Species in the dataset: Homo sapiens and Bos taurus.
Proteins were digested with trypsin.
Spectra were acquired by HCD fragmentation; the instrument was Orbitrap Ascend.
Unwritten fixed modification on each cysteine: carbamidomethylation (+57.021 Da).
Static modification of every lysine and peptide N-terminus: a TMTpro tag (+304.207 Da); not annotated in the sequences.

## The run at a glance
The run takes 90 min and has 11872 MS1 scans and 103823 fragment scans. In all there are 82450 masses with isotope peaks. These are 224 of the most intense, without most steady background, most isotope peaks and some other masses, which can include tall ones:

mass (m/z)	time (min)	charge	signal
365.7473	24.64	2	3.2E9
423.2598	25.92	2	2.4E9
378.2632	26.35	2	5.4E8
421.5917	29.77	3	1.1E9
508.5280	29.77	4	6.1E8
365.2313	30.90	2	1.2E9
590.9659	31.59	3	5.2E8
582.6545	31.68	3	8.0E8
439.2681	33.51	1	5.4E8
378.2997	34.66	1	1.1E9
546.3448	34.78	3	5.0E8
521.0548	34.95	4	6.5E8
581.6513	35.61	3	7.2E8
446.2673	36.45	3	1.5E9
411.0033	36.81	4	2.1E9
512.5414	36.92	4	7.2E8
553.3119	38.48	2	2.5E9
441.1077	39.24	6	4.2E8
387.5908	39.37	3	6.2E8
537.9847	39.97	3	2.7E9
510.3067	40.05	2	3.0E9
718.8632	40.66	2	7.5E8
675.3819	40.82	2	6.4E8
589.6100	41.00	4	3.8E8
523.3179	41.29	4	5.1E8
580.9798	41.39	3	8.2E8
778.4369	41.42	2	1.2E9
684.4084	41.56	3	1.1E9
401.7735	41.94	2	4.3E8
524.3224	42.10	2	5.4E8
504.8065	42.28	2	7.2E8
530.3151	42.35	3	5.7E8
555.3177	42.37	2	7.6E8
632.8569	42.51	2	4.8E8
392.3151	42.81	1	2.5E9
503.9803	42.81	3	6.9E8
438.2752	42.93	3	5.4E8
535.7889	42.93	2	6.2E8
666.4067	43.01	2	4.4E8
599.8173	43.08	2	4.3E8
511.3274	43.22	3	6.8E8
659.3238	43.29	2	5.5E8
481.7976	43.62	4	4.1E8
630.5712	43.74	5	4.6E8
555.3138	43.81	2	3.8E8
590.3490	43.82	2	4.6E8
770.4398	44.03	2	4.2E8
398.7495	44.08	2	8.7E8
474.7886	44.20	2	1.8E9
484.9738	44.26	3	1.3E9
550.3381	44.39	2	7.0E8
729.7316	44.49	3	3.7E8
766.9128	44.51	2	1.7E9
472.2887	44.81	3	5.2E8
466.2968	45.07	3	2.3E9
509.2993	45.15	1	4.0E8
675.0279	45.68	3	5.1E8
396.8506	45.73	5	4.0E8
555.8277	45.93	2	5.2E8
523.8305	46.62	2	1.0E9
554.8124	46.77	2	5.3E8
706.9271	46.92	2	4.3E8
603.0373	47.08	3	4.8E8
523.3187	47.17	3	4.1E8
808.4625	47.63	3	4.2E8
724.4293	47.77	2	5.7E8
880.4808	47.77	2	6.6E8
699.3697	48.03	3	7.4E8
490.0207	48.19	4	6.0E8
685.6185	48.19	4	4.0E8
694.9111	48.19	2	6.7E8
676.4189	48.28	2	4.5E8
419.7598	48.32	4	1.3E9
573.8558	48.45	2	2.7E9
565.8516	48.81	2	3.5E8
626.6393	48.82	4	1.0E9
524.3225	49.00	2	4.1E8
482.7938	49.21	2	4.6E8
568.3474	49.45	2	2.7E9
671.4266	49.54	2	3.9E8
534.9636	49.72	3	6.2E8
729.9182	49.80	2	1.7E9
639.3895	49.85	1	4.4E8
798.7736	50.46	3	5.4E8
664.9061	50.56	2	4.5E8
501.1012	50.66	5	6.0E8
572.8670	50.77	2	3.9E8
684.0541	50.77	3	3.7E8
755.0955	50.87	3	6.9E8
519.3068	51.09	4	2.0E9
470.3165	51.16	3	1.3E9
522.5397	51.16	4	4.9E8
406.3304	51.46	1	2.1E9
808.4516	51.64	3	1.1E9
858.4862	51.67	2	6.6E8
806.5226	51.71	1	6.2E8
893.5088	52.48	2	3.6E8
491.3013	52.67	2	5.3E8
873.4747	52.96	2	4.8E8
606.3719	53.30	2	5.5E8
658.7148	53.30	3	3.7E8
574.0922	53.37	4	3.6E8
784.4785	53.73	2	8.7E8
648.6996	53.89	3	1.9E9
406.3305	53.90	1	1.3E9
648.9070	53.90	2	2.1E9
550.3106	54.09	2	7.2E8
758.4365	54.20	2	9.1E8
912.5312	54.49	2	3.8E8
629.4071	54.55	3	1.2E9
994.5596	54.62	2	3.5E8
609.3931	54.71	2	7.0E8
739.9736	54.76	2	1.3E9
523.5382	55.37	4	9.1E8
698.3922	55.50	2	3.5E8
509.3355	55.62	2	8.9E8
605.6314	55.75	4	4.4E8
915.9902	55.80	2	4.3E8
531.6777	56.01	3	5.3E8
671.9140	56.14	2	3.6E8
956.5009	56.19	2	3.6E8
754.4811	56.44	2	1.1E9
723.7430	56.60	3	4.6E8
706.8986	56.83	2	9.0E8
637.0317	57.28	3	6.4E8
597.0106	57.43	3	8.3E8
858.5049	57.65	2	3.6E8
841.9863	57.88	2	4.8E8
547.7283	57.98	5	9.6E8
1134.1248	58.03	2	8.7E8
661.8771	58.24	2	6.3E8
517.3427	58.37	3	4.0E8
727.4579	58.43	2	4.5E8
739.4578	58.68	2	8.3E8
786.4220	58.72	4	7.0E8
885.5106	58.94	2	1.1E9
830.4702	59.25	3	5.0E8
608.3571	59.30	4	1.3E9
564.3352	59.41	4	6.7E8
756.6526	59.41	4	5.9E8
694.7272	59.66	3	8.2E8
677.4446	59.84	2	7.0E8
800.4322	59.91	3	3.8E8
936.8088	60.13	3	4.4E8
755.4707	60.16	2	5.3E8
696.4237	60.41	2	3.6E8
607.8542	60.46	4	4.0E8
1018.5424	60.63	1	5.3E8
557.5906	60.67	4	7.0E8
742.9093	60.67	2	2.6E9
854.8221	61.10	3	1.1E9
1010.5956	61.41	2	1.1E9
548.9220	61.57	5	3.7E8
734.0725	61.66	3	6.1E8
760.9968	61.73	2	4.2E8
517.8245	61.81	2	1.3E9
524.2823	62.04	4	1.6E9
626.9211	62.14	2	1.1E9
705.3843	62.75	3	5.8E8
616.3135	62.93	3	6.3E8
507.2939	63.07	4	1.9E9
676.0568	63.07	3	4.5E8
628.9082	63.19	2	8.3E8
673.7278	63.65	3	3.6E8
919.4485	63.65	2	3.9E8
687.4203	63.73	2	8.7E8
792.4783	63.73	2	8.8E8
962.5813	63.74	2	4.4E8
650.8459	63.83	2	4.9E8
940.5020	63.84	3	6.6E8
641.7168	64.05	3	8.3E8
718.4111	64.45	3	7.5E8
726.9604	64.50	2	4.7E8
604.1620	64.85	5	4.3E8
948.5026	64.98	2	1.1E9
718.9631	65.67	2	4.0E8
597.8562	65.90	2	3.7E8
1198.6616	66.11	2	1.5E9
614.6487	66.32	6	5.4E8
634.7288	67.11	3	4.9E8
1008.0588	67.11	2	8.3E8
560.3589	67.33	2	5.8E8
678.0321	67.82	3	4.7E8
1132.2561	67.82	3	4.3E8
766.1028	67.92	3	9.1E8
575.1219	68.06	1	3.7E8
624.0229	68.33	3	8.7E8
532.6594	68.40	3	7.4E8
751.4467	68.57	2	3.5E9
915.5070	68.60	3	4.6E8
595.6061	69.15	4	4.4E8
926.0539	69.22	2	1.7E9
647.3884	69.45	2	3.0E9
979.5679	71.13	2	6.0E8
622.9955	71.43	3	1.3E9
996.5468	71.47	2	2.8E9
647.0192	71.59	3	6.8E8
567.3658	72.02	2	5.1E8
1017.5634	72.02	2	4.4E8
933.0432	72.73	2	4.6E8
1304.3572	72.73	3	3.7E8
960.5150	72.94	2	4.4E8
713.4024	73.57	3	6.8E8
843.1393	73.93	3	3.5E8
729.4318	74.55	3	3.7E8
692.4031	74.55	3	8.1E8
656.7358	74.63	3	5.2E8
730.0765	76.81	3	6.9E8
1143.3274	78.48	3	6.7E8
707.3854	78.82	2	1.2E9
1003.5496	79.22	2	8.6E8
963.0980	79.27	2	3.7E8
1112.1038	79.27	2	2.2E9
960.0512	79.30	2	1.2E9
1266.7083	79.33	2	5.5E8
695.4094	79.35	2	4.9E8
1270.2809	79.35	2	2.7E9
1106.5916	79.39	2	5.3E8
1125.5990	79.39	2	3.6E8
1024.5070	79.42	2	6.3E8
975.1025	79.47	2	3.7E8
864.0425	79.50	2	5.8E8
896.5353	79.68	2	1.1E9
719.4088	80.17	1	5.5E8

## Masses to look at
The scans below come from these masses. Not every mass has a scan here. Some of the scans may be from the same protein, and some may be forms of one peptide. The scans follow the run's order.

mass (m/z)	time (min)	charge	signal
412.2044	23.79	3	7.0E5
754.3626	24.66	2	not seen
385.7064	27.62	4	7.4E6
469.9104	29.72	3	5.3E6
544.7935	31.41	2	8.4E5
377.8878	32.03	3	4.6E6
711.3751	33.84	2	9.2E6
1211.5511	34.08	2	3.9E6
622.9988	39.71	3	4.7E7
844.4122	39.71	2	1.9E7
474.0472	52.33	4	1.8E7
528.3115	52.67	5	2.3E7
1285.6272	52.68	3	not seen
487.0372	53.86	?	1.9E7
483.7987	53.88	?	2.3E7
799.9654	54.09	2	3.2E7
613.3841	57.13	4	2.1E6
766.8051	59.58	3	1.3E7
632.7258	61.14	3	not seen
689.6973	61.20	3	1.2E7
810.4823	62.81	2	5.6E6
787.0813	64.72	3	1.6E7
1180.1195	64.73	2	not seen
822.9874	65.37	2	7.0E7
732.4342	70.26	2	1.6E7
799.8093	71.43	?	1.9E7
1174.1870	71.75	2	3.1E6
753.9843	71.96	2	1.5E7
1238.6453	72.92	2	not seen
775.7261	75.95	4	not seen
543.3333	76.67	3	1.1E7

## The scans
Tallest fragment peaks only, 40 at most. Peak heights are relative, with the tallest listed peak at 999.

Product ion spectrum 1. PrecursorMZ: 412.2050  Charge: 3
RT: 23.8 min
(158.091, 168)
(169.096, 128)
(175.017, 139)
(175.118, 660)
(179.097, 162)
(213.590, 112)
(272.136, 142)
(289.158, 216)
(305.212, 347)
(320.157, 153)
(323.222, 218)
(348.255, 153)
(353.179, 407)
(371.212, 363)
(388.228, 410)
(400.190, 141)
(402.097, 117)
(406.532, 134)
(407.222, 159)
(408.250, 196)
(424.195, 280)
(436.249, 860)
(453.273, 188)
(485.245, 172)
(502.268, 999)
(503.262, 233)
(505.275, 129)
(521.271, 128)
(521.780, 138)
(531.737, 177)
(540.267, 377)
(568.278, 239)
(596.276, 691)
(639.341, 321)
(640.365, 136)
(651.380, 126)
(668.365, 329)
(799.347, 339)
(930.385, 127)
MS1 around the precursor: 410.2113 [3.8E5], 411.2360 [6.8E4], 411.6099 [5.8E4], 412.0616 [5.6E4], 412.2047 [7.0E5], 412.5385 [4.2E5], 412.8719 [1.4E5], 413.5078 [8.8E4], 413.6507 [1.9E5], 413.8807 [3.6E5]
Fragment ions:
175.118 → y_1
289.158 → y_2
388.228 → y_3
502.268 → y_4
639.341 → y_5
799.347 → y_6
400.190 → y_6(2+)
436.249 → b_1
596.276 → b_2
424.195 → b_4(2+)
158.091 → y_1-NH3
272.136 → y_2-NH3
485.245 → y_4-NH3
408.250 → a_1
568.278 → a_2
406.532 → precursor-NH3(3+)
305.212 → whole tag
ID: MCHNVNR
Certainty: 0.99
Protein: GMP synthase [glutamine-hydrolyzing] (GMPS, P49915)

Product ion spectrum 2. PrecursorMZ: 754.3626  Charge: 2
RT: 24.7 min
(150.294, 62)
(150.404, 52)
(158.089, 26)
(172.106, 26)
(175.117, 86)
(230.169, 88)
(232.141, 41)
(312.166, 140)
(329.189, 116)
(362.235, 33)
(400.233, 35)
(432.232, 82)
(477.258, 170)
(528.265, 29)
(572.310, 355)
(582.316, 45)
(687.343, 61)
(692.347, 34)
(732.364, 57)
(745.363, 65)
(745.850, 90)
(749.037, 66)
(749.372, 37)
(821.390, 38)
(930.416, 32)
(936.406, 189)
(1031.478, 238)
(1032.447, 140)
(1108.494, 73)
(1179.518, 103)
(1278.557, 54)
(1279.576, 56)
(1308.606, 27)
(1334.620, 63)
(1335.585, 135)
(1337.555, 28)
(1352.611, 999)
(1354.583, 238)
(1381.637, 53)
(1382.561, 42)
Fragment ions:
175.117 → y_1
232.141 → y_2
329.189 → y_3
400.233 → y_4
572.310 → y_6
687.343 → y_7
930.416 → y_10
1031.478 → y_11
362.235 → b_1
477.258 → b_2
692.347 → b_5
821.390 → b_6
936.406 → b_7
1108.494 → b_9
1179.518 → b_10
158.089 → y_1-NH3
312.166 → y_3-NH3
745.363 → precursor-H2O(2+)
745.850 → precursor-NH3(2+)
ID: GDTGGEDTAAPGR
Certainty: 0.99
Protein: dCTP pyrophosphatase 1 (DCTPP1, Q9H773)

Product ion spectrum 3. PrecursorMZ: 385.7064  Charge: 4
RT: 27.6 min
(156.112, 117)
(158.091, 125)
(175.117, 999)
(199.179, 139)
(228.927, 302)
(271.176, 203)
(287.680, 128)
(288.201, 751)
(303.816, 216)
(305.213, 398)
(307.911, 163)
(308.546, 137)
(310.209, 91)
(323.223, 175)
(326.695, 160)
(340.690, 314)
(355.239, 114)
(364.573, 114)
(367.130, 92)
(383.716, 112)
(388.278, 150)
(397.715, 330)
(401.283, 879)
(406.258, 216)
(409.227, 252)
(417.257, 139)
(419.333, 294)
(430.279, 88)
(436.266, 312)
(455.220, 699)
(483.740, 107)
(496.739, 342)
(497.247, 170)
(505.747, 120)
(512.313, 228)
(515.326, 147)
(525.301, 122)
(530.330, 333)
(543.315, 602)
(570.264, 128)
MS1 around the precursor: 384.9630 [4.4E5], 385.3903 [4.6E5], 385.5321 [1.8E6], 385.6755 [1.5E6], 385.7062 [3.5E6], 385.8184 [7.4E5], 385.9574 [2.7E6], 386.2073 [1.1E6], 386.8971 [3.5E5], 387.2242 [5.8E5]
Fragment ions:
175.117 → y_1
288.201 → y_2
401.283 → y_3
530.330 → y_4
406.258 → b_1
543.315 → b_2
340.690 → b_3(2+)
397.715 → b_4(2+)
455.220 → b_5(2+)
303.816 → b_5(3+)
505.747 → b_6(2+)
570.264 → b_7(2+)
158.091 → y_1-NH3
271.176 → y_2-NH3
512.313 → y_4-H2O
525.301 → b_2-H2O
496.739 → b_6-H2O(2+)
515.326 → a_2
367.130 → HND internal
305.213 → whole tag
ID: THHNDTELIR
Certainty: 0.99
Protein: GMP synthase [glutamine-hydrolyzing] (GMPS, P49915)

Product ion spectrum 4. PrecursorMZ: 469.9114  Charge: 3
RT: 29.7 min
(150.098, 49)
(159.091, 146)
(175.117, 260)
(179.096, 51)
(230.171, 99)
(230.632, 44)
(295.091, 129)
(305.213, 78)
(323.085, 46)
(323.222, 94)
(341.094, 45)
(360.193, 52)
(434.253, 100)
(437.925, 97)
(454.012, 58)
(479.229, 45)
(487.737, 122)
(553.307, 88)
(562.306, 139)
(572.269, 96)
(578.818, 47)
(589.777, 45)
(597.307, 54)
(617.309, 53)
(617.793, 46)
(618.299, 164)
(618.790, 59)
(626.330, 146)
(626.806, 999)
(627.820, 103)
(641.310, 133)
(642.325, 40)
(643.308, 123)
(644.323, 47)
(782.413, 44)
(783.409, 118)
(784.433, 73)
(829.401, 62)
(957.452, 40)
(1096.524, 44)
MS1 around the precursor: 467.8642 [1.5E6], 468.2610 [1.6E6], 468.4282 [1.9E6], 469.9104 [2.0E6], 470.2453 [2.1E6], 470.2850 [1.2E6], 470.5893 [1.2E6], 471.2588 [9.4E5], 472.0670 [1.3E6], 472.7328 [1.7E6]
Fragment ions:
175.117 → y_1
230.632 → y_3(2+)
487.737 → y_7(2+)
434.253 → b_1
562.306 → b_2
617.309 → b_7(2+)
572.269 → y_4-NH3
642.325 → y_5-H2O
643.308 → y_5-NH3
957.452 → y_7-NH3
479.229 → y_7-NH3(2+)
159.091 → imm. W
305.213 → whole tag
ID: EQWAERER
Certainty: 0.95
Protein: Apoptotic chromatin condensation inducer in the nucleus (ACIN1, Q9UKV3)

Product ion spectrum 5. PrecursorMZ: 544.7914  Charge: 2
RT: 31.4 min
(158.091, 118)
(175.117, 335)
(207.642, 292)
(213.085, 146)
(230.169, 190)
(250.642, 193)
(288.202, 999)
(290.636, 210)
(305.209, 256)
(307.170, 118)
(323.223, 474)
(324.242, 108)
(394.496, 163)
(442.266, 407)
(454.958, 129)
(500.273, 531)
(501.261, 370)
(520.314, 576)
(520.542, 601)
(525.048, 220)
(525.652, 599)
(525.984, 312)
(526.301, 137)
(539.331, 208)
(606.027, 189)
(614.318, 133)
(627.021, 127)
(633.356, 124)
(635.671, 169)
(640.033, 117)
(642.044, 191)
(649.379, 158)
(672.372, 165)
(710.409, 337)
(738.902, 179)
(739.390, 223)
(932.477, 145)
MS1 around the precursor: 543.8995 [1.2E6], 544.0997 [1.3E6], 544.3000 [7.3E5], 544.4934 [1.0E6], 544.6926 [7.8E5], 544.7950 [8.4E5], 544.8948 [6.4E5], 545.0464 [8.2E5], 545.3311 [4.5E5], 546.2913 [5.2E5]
Fragment ions: no ion series assigned
ID: unassigned

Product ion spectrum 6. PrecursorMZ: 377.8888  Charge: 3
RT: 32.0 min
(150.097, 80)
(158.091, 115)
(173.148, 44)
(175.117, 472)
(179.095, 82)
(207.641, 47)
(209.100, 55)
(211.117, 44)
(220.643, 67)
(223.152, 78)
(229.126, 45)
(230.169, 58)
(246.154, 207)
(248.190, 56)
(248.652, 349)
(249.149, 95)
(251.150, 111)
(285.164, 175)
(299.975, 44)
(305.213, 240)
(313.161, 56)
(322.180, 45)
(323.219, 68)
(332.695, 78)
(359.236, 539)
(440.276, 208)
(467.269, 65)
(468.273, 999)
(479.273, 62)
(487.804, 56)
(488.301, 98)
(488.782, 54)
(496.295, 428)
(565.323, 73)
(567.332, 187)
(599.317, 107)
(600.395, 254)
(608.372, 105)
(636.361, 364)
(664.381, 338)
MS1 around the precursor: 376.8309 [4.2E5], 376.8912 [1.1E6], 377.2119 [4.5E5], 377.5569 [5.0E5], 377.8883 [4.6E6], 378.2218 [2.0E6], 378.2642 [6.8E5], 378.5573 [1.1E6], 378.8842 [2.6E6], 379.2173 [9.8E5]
Fragment ions:
175.117 → y_1
246.154 → y_2
359.236 → y_3
496.295 → y_4
248.652 → y_4(2+)
567.332 → y_5
664.381 → y_6
332.695 → y_6(2+)
468.273 → b_1
565.323 → b_2
636.361 → b_3
479.273 → b_6(2+)
158.091 → y_1-NH3
229.126 → y_2-NH3
440.276 → a_1
608.372 → a_3
209.100 → AH internal
223.152 → HL-CO internal
251.150 → HL internal
305.213 → whole tag
ID: YPAHLAR
Certainty: 0.99
Protein: dCTP pyrophosphatase 1 (DCTPP1, Q9H773)

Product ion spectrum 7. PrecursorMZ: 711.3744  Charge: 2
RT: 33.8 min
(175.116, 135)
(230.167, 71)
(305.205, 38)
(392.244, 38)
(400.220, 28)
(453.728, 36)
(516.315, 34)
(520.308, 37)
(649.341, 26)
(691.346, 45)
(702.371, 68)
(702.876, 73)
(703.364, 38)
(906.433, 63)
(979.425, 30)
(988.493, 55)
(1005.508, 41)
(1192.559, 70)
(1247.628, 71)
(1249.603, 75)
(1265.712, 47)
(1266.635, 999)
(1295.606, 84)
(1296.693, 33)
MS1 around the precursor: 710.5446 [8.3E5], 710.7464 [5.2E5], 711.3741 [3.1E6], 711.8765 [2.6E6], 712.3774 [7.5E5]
Fragment ions:
175.116 → y_1
516.315 → y_4
392.244 → b_1
520.308 → b_2
649.341 → b_3
906.433 → b_5
1005.508 → b_6
1247.628 → b_8
400.220 → y_3-NH3
988.493 → b_6-NH3
702.371 → precursor-H2O(2+)
702.876 → precursor-NH3(2+)
ID: SQEQEVLER
Certainty: 0.99
Protein: Apoptotic chromatin condensation inducer in the nucleus (ACIN1, Q9UKV3)

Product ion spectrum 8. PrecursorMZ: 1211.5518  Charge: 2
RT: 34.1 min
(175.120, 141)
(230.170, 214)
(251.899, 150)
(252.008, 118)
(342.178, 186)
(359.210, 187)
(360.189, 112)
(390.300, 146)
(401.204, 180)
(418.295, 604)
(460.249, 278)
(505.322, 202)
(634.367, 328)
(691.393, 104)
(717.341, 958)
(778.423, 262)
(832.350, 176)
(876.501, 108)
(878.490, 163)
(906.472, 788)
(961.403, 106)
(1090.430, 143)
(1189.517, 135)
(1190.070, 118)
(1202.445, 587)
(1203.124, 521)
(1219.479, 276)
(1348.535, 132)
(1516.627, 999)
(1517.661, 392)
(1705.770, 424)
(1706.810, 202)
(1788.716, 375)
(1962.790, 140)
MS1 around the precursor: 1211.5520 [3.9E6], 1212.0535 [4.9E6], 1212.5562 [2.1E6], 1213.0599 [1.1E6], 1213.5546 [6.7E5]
Fragment ions:
175.120 → y_1
359.210 → y_3
460.249 → y_4
717.341 → y_6
961.403 → y_8
1219.479 → y_10
1348.535 → y_11
1516.627 → y_13
1788.716 → y_16
418.295 → b_1
505.322 → b_2
634.367 → b_3
691.393 → b_4
778.423 → b_5
906.472 → b_6
1705.770 → b_13
342.178 → y_3-NH3
390.300 → a_1
ID: LSEGSQPAEEEEDQETPSR
Certainty: 0.99
Protein: Apoptotic chromatin condensation inducer in the nucleus (ACIN1, Q9UKV3)

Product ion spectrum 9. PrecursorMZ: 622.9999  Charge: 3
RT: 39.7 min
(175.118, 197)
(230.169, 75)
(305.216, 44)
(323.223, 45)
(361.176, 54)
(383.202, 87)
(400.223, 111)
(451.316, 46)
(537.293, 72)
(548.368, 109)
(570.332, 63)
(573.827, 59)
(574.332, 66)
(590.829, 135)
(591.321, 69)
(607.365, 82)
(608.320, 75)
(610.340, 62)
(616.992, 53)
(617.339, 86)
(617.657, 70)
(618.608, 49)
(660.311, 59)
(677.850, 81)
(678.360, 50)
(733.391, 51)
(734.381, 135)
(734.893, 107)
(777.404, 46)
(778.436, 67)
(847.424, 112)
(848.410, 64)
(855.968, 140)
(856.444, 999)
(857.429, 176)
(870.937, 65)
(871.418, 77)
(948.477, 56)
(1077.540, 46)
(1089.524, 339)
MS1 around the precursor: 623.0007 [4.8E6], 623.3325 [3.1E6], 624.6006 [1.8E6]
Fragment ions:
175.118 → y_1
400.223 → y_3
570.332 → y_5
733.391 → y_6
847.424 → y_7
948.477 → y_8
1077.540 → y_9
677.850 → b_9(2+)
734.381 → b_10(2+)
383.202 → y_3-NH3
616.992 → precursor-H2O(3+)
617.339 → precursor-NH3(3+)
ID: LTRDETNYGIPQR
Certainty: 0.99
Protein: Small ribosomal subunit protein RACK1 (RACK1, P63244)

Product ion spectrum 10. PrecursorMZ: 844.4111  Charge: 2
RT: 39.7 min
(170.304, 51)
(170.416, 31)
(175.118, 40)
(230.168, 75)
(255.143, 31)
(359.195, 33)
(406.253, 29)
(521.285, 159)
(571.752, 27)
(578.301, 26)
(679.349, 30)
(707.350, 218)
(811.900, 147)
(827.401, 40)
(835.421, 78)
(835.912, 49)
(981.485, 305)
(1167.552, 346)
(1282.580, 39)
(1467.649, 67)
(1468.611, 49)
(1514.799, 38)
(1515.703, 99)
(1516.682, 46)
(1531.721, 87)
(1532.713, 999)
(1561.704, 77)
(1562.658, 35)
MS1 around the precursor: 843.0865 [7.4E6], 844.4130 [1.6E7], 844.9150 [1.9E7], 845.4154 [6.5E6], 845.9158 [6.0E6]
Fragment ions:
175.118 → y_1
359.195 → y_3
827.401 → y_7
981.485 → y_9
1167.552 → y_11
1282.580 → y_12
406.253 → b_1
521.285 → b_2
578.301 → b_3
707.350 → b_4
255.143 → y_2-NH3
835.421 → precursor-H2O(2+)
835.912 → precursor-NH3(2+)
ID: TDGEPGPQGWSPR
Certainty: 0.99
Protein: dCTP pyrophosphatase 1 (DCTPP1, Q9H773)

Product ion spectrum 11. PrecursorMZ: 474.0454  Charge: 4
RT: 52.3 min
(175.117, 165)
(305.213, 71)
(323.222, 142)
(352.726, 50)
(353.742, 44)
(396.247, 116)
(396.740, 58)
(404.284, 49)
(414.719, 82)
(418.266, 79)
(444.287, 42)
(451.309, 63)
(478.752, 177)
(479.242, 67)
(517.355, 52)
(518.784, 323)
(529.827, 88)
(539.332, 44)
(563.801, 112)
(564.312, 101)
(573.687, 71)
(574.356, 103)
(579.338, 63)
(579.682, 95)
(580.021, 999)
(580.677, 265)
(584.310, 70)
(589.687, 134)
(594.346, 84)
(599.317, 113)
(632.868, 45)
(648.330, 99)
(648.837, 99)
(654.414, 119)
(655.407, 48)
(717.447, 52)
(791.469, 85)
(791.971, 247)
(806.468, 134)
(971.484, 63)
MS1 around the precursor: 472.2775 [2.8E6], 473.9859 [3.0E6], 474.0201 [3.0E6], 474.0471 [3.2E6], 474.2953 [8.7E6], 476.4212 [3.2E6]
Fragment ions:
175.117 → y_1
353.742 → y_3(2+)
418.266 → y_4(2+)
539.332 → y_6(2+)
529.827 → b_6(2+)
594.346 → b_7(2+)
573.687 → b_9(3+)
305.213 → whole tag
ID: RIELLEEVKR
Certainty: 0.45
Competing matches: something else [0.55]
Protein: RNA helicase aquarius (AQR, O60306), if the peptide is right

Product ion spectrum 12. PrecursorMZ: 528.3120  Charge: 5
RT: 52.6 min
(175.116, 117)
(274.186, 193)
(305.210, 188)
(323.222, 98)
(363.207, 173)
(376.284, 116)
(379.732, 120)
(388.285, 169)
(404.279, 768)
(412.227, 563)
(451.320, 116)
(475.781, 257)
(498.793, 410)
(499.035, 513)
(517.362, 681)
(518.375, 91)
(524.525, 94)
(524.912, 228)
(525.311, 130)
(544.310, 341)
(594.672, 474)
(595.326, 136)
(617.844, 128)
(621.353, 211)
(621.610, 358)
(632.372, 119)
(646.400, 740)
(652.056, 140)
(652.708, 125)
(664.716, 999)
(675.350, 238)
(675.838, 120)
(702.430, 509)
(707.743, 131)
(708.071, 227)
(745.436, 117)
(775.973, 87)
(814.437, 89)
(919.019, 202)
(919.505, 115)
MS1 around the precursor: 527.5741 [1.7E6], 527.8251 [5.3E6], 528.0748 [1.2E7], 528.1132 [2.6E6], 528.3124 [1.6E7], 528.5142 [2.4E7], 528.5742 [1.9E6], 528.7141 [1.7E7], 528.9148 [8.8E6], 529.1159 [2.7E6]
Fragment ions:
175.116 → y_1
274.186 → y_2
475.781 → y_5(2+)
544.310 → y_6(2+)
363.207 → y_6(3+)
617.844 → y_7(2+)
412.227 → y_7(3+)
675.350 → y_8(2+)
594.672 → y_9(3+)
632.372 → y_10(3+)
664.716 → y_11(3+)
707.743 → y_12(3+)
745.436 → y_13(3+)
404.279 → b_1
517.362 → b_2
646.400 → b_3
702.430 → b_7(2+)
775.973 → b_8(2+)
376.284 → a_1
524.912 → precursor-NH3(5+)
305.210 → whole tag
ID: VIEPLKDFHKDEVR
Certainty: 0.99
Protein: GMP synthase [glutamine-hydrolyzing] (GMPS, P49915)

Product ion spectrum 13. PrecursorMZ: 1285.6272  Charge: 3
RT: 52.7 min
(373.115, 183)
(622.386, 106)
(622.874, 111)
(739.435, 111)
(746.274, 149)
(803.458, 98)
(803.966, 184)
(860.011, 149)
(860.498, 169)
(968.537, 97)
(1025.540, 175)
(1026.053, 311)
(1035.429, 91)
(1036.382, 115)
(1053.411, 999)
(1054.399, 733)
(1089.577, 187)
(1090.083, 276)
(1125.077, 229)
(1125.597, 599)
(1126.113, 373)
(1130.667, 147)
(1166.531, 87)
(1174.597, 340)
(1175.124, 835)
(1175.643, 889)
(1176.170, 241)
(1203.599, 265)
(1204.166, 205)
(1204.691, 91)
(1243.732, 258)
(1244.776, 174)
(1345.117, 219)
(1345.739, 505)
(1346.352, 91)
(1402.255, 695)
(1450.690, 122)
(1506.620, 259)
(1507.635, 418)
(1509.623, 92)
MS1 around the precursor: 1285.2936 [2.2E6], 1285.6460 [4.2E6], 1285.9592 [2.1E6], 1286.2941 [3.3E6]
Fragment ions:
1053.411 → y_10
1506.620 → y_15
1130.667 → b_4
1243.732 → b_5
622.386 → b_5(2+)
739.435 → b_7(2+)
803.458 → b_9(2+)
860.011 → b_10(2+)
1025.540 → b_13(2+)
1090.083 → b_14(2+)
1125.597 → b_15(2+)
1175.124 → b_16(2+)
1036.382 → y_10-NH3
373.115 → PCD internal
803.966 → b_9(2+) 13C
1507.635 → y_15 13C
ID: KYTELPHGAISEDQ[Deamidated]AVGPADIPCDSTGQTST
Certainty: 0.25
Competing matches: KYTELPHGAISEDQAVGPADIPCDSTGQTST isolated at M+1 [0.15]; something else [0.60]
A deamidated peptide is hard to tell from a heavier isotope of the unmodified one.
Protein: dCTP pyrophosphatase 1 (DCTPP1, Q9H773), if the peptide is right

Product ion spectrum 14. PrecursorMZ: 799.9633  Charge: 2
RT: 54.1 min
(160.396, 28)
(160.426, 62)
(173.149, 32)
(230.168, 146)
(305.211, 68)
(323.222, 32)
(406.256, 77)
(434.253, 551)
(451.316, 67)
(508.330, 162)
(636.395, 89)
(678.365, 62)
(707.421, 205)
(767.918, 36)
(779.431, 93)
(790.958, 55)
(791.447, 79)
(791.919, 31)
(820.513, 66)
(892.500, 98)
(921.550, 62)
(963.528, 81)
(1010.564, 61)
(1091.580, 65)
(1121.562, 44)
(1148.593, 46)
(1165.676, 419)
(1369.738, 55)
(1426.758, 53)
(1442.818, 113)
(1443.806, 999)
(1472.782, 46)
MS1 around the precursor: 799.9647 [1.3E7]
Fragment ions:
451.316 → y_1
508.330 → y_2
636.395 → y_3
707.421 → y_4
820.513 → y_5
921.550 → y_6
1165.676 → y_8
434.253 → b_1
678.365 → b_3
892.500 → b_5
963.528 → b_6
406.256 → a_1
790.958 → precursor-H2O(2+)
791.447 → precursor-NH3(2+)
305.211 → whole tag
ID: EPFTIAQGK
Certainty: 0.99
Protein: Protein DEK (DEK, P35659)

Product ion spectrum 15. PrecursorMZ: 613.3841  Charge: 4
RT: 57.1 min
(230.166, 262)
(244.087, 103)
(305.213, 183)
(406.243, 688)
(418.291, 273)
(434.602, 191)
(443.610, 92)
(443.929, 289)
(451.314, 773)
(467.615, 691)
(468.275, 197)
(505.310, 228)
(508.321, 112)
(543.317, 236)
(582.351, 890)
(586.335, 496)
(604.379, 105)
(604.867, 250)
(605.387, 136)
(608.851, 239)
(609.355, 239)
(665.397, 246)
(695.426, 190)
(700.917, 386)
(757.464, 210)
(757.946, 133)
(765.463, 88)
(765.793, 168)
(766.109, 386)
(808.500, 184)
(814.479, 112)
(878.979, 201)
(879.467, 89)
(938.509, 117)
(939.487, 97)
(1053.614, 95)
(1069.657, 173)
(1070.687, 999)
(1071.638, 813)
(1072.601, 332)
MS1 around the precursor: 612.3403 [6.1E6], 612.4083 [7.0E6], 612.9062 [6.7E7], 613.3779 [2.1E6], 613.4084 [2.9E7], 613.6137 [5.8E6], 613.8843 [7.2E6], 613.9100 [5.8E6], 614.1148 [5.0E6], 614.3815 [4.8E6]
Fragment ions: no ion series assigned
ID: no peptide assigned

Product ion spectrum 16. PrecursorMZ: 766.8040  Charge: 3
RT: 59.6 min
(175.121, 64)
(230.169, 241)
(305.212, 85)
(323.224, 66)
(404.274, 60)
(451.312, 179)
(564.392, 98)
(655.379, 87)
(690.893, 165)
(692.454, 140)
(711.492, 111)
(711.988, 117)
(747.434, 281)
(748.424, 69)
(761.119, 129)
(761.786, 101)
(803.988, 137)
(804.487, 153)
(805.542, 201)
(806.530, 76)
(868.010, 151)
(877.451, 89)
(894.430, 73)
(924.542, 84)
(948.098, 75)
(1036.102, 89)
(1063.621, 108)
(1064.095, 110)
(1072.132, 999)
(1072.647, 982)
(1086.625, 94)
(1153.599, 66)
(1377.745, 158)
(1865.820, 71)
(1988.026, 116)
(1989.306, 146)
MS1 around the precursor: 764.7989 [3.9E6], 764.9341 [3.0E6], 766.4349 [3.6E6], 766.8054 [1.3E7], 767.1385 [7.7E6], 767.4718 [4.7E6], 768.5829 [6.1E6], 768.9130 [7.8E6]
Fragment ions:
451.312 → y_1
564.392 → y_2
692.454 → y_3
805.542 → y_4
711.492 → y_7(2+)
404.274 → b_1
877.451 → b_5
655.379 → b_6(2+)
690.893 → b_7(2+)
747.434 → b_8(2+)
803.988 → b_9(2+)
868.010 → b_10(2+)
924.542 → b_11(2+)
761.119 → precursor-NH3(3+)
305.212 → whole tag
711.988 → y_7(2+) 13C
804.487 → b_9(2+) 13C
ID: VTEQDKAILQLK
Certainty: 0.99
Protein: Charged multivesicular body protein 6 (CHMP6, Q96FZ7)

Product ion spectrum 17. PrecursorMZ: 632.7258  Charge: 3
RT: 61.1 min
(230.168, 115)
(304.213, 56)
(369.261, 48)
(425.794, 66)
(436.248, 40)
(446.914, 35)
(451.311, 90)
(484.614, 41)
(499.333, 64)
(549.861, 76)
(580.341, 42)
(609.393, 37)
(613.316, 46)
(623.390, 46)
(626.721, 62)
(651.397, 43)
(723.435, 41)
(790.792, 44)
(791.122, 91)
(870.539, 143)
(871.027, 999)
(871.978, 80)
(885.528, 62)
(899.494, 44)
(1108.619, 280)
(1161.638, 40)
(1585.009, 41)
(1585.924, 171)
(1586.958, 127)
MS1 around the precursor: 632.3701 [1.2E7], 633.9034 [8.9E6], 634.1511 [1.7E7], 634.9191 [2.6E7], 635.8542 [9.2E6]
Fragment ions:
451.311 → y_1
651.397 → y_3
580.341 → y_7(2+)
369.261 → b_1(2+)
499.333 → b_3(2+)
549.861 → b_4(2+)
623.390 → b_5(2+)
723.435 → b_7(2+)
626.721 → precursor-H2O(3+)
ID: KIFTFAEK
Certainty: 0.99
Protein: Tyrosine--tRNA ligase, cytoplasmic (YARS1, P54577)

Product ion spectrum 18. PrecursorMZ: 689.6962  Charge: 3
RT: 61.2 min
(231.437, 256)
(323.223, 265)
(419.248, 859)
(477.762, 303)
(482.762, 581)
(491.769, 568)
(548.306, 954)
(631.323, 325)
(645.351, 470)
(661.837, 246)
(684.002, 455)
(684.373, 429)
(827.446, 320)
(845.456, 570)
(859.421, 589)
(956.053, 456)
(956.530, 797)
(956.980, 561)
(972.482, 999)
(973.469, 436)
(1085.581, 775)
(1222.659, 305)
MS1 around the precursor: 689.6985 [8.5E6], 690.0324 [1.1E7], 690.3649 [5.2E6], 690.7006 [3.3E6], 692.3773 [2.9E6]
Fragment ions:
419.248 → y_3
631.323 → y_5
859.421 → y_7
972.482 → y_8
1085.581 → y_9
1222.659 → y_10
645.351 → b_3
845.456 → b_5
491.769 → b_6(2+)
548.306 → b_7(2+)
827.446 → b_5-H2O
482.762 → b_6-H2O(2+)
ID: NPEISHLLNNPDIMR
Certainty: 0.99
Protein: Ubiquilin-2 (UBQLN2, Q9UHD9)

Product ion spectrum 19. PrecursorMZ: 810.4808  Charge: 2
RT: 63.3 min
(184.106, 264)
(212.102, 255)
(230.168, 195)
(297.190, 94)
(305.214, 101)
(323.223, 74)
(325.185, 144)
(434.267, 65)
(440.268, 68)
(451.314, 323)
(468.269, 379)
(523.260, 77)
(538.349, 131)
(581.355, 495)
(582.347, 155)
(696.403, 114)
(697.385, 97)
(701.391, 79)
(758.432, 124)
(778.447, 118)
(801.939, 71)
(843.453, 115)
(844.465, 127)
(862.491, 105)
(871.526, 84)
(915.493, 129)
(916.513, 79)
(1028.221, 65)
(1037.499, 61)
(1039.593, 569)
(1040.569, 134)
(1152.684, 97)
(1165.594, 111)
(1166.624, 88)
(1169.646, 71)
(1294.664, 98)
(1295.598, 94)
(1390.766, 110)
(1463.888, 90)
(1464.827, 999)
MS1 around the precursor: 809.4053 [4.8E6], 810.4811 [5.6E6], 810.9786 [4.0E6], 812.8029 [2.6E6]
Fragment ions:
451.314 → y_1
538.349 → y_2
758.432 → y_4
871.526 → y_5
1039.593 → y_7
1152.684 → y_8
468.269 → b_1
581.355 → b_2
1169.646 → b_8
305.214 → whole tag
ID: YLPALGYSK
Certainty: 0.99
Protein: Tyrosine--tRNA ligase, cytoplasmic (YARS1, P54577)

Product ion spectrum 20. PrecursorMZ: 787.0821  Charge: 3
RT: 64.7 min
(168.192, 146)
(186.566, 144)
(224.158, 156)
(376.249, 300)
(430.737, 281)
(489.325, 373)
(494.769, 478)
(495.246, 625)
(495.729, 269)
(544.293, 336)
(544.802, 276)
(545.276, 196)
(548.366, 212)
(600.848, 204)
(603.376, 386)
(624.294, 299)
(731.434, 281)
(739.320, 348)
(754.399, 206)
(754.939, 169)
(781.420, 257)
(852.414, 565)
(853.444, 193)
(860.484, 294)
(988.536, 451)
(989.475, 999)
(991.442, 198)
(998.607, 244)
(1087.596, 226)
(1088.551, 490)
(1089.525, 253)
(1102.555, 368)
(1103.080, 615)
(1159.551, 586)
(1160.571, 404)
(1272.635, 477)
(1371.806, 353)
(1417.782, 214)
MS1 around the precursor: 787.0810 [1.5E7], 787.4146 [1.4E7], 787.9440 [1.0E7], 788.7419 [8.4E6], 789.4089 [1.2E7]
Fragment ions:
624.294 → y_5
739.320 → y_6
852.414 → y_7
989.475 → y_8
1088.551 → y_9
1159.551 → y_10
1272.635 → y_11
376.249 → b_1
603.376 → b_3
731.434 → b_4
860.484 → b_5
988.536 → b_6
1087.596 → b_7
781.420 → precursor-NH3(3+)
ID: ALNQEQVIAVHIDNGFMR
Certainty: 0.99
Protein: GMP synthase [glutamine-hydrolyzing] (GMPS, P49915)

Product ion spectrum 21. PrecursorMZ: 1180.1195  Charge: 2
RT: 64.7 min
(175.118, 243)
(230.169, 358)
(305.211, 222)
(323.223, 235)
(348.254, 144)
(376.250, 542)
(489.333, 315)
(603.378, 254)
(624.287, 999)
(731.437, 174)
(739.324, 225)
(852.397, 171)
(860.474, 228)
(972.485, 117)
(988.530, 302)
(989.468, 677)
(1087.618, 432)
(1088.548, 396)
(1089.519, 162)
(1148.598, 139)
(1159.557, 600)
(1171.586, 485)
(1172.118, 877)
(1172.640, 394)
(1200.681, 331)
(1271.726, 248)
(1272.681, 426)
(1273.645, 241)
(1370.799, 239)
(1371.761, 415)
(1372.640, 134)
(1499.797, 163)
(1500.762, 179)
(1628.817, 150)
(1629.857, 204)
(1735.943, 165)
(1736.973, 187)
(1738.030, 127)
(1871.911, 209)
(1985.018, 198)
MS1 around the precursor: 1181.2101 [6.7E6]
The same neutral mass as scan 20, in a different charge state and at about the same time. Shared peaks include that scan's b_6, b_7, y_5, y_6, y_7, y_8, y_9 and y_10.
Fragment ions:
175.118 → y_1
624.287 → y_5
739.324 → y_6
852.397 → y_7
989.468 → y_8
1088.548 → y_9
1159.557 → y_10
1499.797 → y_13
1628.817 → y_14
376.250 → b_1
489.333 → b_2
603.378 → b_3
731.437 → b_4
860.474 → b_5
988.530 → b_6
1087.618 → b_7
1200.681 → b_8
1271.726 → b_9
1370.799 → b_10
1735.943 → b_13
348.254 → a_1
305.211 → whole tag
ID: ALNQEQVIAVHIDNGFMR
Certainty: 0.99
Protein: GMP synthase [glutamine-hydrolyzing] (GMPS, P49915)

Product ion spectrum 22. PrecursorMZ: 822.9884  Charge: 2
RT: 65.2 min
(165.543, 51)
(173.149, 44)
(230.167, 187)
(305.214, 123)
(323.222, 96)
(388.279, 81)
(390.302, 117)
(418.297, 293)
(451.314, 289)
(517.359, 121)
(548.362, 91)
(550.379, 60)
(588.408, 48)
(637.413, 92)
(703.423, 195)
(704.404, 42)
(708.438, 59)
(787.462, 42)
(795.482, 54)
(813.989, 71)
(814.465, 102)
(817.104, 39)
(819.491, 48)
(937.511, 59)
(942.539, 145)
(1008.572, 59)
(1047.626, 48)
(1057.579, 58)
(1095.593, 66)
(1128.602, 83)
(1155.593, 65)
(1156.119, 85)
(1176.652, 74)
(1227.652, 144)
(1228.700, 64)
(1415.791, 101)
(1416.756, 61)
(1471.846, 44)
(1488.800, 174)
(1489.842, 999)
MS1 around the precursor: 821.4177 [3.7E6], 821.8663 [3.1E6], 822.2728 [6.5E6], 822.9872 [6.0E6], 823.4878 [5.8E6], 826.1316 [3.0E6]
Fragment ions:
451.314 → y_1
550.379 → y_2
637.413 → y_3
708.438 → y_4
795.482 → y_5
942.539 → y_6
1057.579 → y_7
1128.602 → y_8
418.297 → b_1
517.359 → b_2
588.408 → b_3
703.423 → b_4
937.511 → b_6
1008.572 → b_7
1095.593 → b_8
1176.652 → b_9-H2O
390.302 → a_1
813.989 → precursor-H2O(2+)
814.465 → precursor-NH3(2+)
305.214 → whole tag
ID: IVADFSASVK
Certainty: 0.99
Protein: GMP synthase [glutamine-hydrolyzing] (GMPS, P49915)

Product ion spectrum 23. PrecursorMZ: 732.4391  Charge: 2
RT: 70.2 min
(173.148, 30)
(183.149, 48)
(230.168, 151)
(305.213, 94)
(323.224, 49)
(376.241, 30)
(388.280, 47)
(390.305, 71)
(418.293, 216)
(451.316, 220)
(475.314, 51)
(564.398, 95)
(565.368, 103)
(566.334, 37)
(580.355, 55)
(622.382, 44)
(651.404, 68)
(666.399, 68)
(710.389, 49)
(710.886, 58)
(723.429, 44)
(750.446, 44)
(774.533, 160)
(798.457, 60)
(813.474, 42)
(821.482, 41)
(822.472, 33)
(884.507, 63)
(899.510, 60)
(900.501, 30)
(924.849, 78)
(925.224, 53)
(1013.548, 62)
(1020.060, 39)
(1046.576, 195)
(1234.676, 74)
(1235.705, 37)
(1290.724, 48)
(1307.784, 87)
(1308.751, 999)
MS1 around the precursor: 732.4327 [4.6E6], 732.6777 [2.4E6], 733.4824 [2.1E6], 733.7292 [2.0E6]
Fragment ions:
451.316 → y_1
580.355 → y_2
651.404 → y_3
798.457 → y_4
899.510 → y_5
1046.576 → y_6
418.293 → b_1
565.368 → b_2
666.399 → b_3
813.474 → b_4
884.507 → b_5
1013.548 → b_6
390.305 → a_1
723.429 → precursor-H2O(2+)
305.213 → whole tag
ID: IFTFAEK
Certainty: 0.99
Protein: Tyrosine--tRNA ligase, cytoplasmic (YARS1, P54577)

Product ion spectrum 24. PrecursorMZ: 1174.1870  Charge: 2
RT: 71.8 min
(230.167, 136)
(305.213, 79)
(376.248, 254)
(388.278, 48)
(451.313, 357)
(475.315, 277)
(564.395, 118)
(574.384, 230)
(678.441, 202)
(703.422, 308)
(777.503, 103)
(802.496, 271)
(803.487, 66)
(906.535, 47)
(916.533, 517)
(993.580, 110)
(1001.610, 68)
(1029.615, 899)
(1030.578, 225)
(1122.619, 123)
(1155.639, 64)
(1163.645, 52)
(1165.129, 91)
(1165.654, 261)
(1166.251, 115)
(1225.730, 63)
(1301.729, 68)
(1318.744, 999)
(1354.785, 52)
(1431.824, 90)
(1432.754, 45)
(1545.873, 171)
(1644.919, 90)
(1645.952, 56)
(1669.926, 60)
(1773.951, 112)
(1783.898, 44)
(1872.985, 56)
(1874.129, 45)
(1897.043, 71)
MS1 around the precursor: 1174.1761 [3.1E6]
Fragment ions:
451.313 → y_1
564.395 → y_2
678.441 → y_3
777.503 → y_4
906.535 → y_5
993.580 → y_6
1122.619 → y_7
1318.744 → y_9
1431.824 → y_10
1545.873 → y_11
1644.919 → y_12
1773.951 → y_13
376.248 → b_1
475.315 → b_2
574.384 → b_3
703.422 → b_4
802.496 → b_5
916.533 → b_6
1029.615 → b_7
1225.730 → b_9
1354.785 → b_10
1669.926 → b_13
1897.043 → b_15
1301.729 → y_9-NH3
1165.654 → precursor-NH3(2+)
305.213 → whole tag
ID: AVVEVNIPVESEVNLK
Certainty: 0.99
Protein: Lymphoid-specific helicase (HELLS, Q9NRZ9)

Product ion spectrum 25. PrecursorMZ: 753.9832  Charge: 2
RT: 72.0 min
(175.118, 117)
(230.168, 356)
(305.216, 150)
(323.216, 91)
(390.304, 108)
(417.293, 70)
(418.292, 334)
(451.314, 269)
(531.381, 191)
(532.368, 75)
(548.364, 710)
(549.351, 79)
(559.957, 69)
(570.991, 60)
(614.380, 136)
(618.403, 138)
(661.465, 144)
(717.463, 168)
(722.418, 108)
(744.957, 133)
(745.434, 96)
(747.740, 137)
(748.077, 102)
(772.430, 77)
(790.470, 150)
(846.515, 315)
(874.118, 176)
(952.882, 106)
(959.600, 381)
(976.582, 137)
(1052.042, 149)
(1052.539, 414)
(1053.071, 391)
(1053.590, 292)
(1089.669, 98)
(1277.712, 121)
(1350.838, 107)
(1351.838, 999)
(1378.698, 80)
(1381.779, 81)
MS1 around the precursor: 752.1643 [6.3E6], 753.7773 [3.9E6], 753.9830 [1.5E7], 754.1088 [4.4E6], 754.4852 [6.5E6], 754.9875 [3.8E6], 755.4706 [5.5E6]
Fragment ions:
451.314 → y_1
548.364 → y_2
976.582 → y_6
1089.669 → y_7
418.292 → b_1
531.381 → b_2
618.403 → b_3
717.463 → b_4
846.515 → b_5
959.600 → b_6
390.304 → a_1
ID: ILSVELPK
Certainty: 0.99
Protein: DNA replication complex GINS protein PSF3 (GINS3, Q9BRX5)

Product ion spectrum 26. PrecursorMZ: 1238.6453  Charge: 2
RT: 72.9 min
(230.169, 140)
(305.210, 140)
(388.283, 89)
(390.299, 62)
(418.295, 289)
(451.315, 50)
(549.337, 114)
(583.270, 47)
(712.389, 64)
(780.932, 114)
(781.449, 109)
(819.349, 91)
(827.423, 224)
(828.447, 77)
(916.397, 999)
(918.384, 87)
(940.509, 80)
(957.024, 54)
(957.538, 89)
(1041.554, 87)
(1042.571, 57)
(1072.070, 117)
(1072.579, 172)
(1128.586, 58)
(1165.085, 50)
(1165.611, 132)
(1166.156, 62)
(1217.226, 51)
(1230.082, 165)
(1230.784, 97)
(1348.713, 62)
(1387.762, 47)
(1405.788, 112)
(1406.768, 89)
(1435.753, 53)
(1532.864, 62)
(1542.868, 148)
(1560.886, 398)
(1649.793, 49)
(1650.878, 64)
Fragment ions:
819.349 → y_7
916.397 → y_8
1348.713 → y_9
418.295 → b_1
549.337 → b_2
712.389 → b_3
827.423 → b_4
940.509 → b_5
1041.554 → b_6
1128.586 → b_7
1560.886 → b_8
957.024 → b_12(2+)
1072.070 → b_14(2+)
1542.868 → b_8-H2O
390.299 → a_1
583.270 → PPGTTE internal
305.210 → whole tag
1072.579 → b_14(2+) 13C
ID: IMYDLTSKPPGTTEWE
Certainty: 0.99
Protein: GMP synthase [glutamine-hydrolyzing] (GMPS, P49915)

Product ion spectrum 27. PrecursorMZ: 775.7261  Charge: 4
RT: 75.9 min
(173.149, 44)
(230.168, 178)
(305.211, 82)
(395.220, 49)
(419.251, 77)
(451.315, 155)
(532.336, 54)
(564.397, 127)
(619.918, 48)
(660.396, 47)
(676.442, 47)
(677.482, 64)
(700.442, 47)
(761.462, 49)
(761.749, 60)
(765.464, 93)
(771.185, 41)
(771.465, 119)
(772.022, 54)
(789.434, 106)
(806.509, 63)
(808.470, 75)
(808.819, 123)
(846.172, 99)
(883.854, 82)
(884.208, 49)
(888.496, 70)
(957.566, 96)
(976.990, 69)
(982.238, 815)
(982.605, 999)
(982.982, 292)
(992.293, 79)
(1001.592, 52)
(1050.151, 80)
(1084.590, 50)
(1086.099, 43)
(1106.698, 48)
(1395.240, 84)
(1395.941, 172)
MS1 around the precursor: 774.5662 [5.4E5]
Fragment ions:
451.315 → y_1
564.397 → y_2
677.482 → y_3
806.509 → y_4
619.918 → y_5(2+)
676.442 → y_6(2+)
1050.151 → y_10(2+)
700.442 → y_10(3+)
1106.698 → y_11(2+)
419.251 → b_1
532.336 → b_2
660.396 → b_3
789.434 → b_4
888.496 → b_5
1001.592 → b_6
765.464 → b_12(3+)
808.470 → b_13(3+)
846.172 → b_14(3+)
883.854 → b_15(3+)
771.465 → precursor-NH3(4+)
305.211 → whole tag
ID: NLQEVLGEEKLKEILK
Certainty: 0.99
Protein: Tyrosine--tRNA ligase, cytoplasmic (YARS1, P54577)

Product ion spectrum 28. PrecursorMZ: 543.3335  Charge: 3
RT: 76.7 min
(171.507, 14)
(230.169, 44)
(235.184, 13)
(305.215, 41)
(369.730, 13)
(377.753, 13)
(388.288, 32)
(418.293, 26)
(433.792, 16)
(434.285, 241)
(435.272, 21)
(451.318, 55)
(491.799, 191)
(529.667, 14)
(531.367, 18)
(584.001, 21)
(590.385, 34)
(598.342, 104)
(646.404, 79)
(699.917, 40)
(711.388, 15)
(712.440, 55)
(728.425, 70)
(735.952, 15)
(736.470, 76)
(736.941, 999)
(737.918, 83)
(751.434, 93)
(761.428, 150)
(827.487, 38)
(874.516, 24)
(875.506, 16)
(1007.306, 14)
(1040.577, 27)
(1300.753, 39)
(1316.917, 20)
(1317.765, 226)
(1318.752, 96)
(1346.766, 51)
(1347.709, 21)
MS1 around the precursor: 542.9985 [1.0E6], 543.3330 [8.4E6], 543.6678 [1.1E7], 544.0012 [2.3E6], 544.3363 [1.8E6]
Fragment ions:
451.318 → y_1
434.285 → y_4(2+)
491.799 → y_5(2+)
418.293 → b_1
646.404 → b_3
761.428 → b_4
874.516 → b_5
590.385 → y_2-NH3
736.470 → y_3-H2O
ID: LLDDLFRK
Certainty: 0.99
Protein: Apoptotic chromatin condensation inducer in the nucleus (ACIN1, Q9UKV3)

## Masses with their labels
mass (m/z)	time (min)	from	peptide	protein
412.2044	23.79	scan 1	MCHNVNR	GMPS
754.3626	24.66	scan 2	GDTGGEDTAAPGR	DCTPP1
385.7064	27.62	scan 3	THHNDTELIR	GMPS
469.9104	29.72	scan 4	EQWAERER	ACIN1
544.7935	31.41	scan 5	unknown	-
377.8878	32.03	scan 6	YPAHLAR	DCTPP1
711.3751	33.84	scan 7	SQEQEVLER	ACIN1
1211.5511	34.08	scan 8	LSEGSQPAEEEEDQETPSR	ACIN1
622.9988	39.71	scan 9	LTRDETNYGIPQR	RACK1
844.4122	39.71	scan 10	TDGEPGPQGWSPR	DCTPP1
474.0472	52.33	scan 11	RIELLEEVKR (only a guess)	AQR, if the peptide is right
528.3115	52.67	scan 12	VIEPLKDFHKDEVR	GMPS
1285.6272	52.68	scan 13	KYTELPHGAISEDQ[Deamidated]AVGPADIPCDSTGQTST (only a guess)	DCTPP1, if the peptide is right
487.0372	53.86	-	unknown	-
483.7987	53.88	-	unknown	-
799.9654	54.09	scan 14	EPFTIAQGK	DEK
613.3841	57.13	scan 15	unknown	-
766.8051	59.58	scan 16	VTEQDKAILQLK	CHMP6
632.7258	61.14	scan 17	KIFTFAEK	YARS1
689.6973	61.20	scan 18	NPEISHLLNNPDIMR	UBQLN2
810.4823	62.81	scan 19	YLPALGYSK	YARS1
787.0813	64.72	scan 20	ALNQEQVIAVHIDNGFMR	GMPS
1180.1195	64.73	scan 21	ALNQEQVIAVHIDNGFMR	GMPS
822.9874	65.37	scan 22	IVADFSASVK	GMPS
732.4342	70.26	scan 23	IFTFAEK	YARS1
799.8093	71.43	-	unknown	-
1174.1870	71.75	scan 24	AVVEVNIPVESEVNLK	HELLS
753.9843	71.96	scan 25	ILSVELPK	GINS3
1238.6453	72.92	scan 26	IMYDLTSKPPGTTEWE	GMPS
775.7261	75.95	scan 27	NLQEVLGEEKLKEILK	YARS1
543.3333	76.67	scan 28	LLDDLFRK	ACIN1

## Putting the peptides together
- Scans 1, 3, 12, 20, 21, 22 and 26: 6 peptides of GMP synthase [glutamine-hydrolyzing] (GMPS, P49915). These scans cover residues 259-276, 390-399, 407-420, 468-477, 553-559 and 678-693 of its 693 residues.
- Scans 2, 6 and 10: 3 peptides of dCTP pyrophosphatase 1 (DCTPP1, Q9H773). These scans cover residues 10-22, 75-87 and 129-135 of its 170 residues. Scan 13 may belong here too.
- Scans 4, 7, 8 and 28: 4 peptides of Apoptotic chromatin condensation inducer in the nucleus (ACIN1, Q9UKV3). These scans cover residues 239-257, 328-336, 1144-1151 and 1210-1217 of its 1341 residues.
- Scans 17, 19, 23 and 27: 4 peptides of Tyrosine--tRNA ligase, cytoplasmic (YARS1, P54577). These scans cover residues 17-32 and 190-206 of its 528 residues.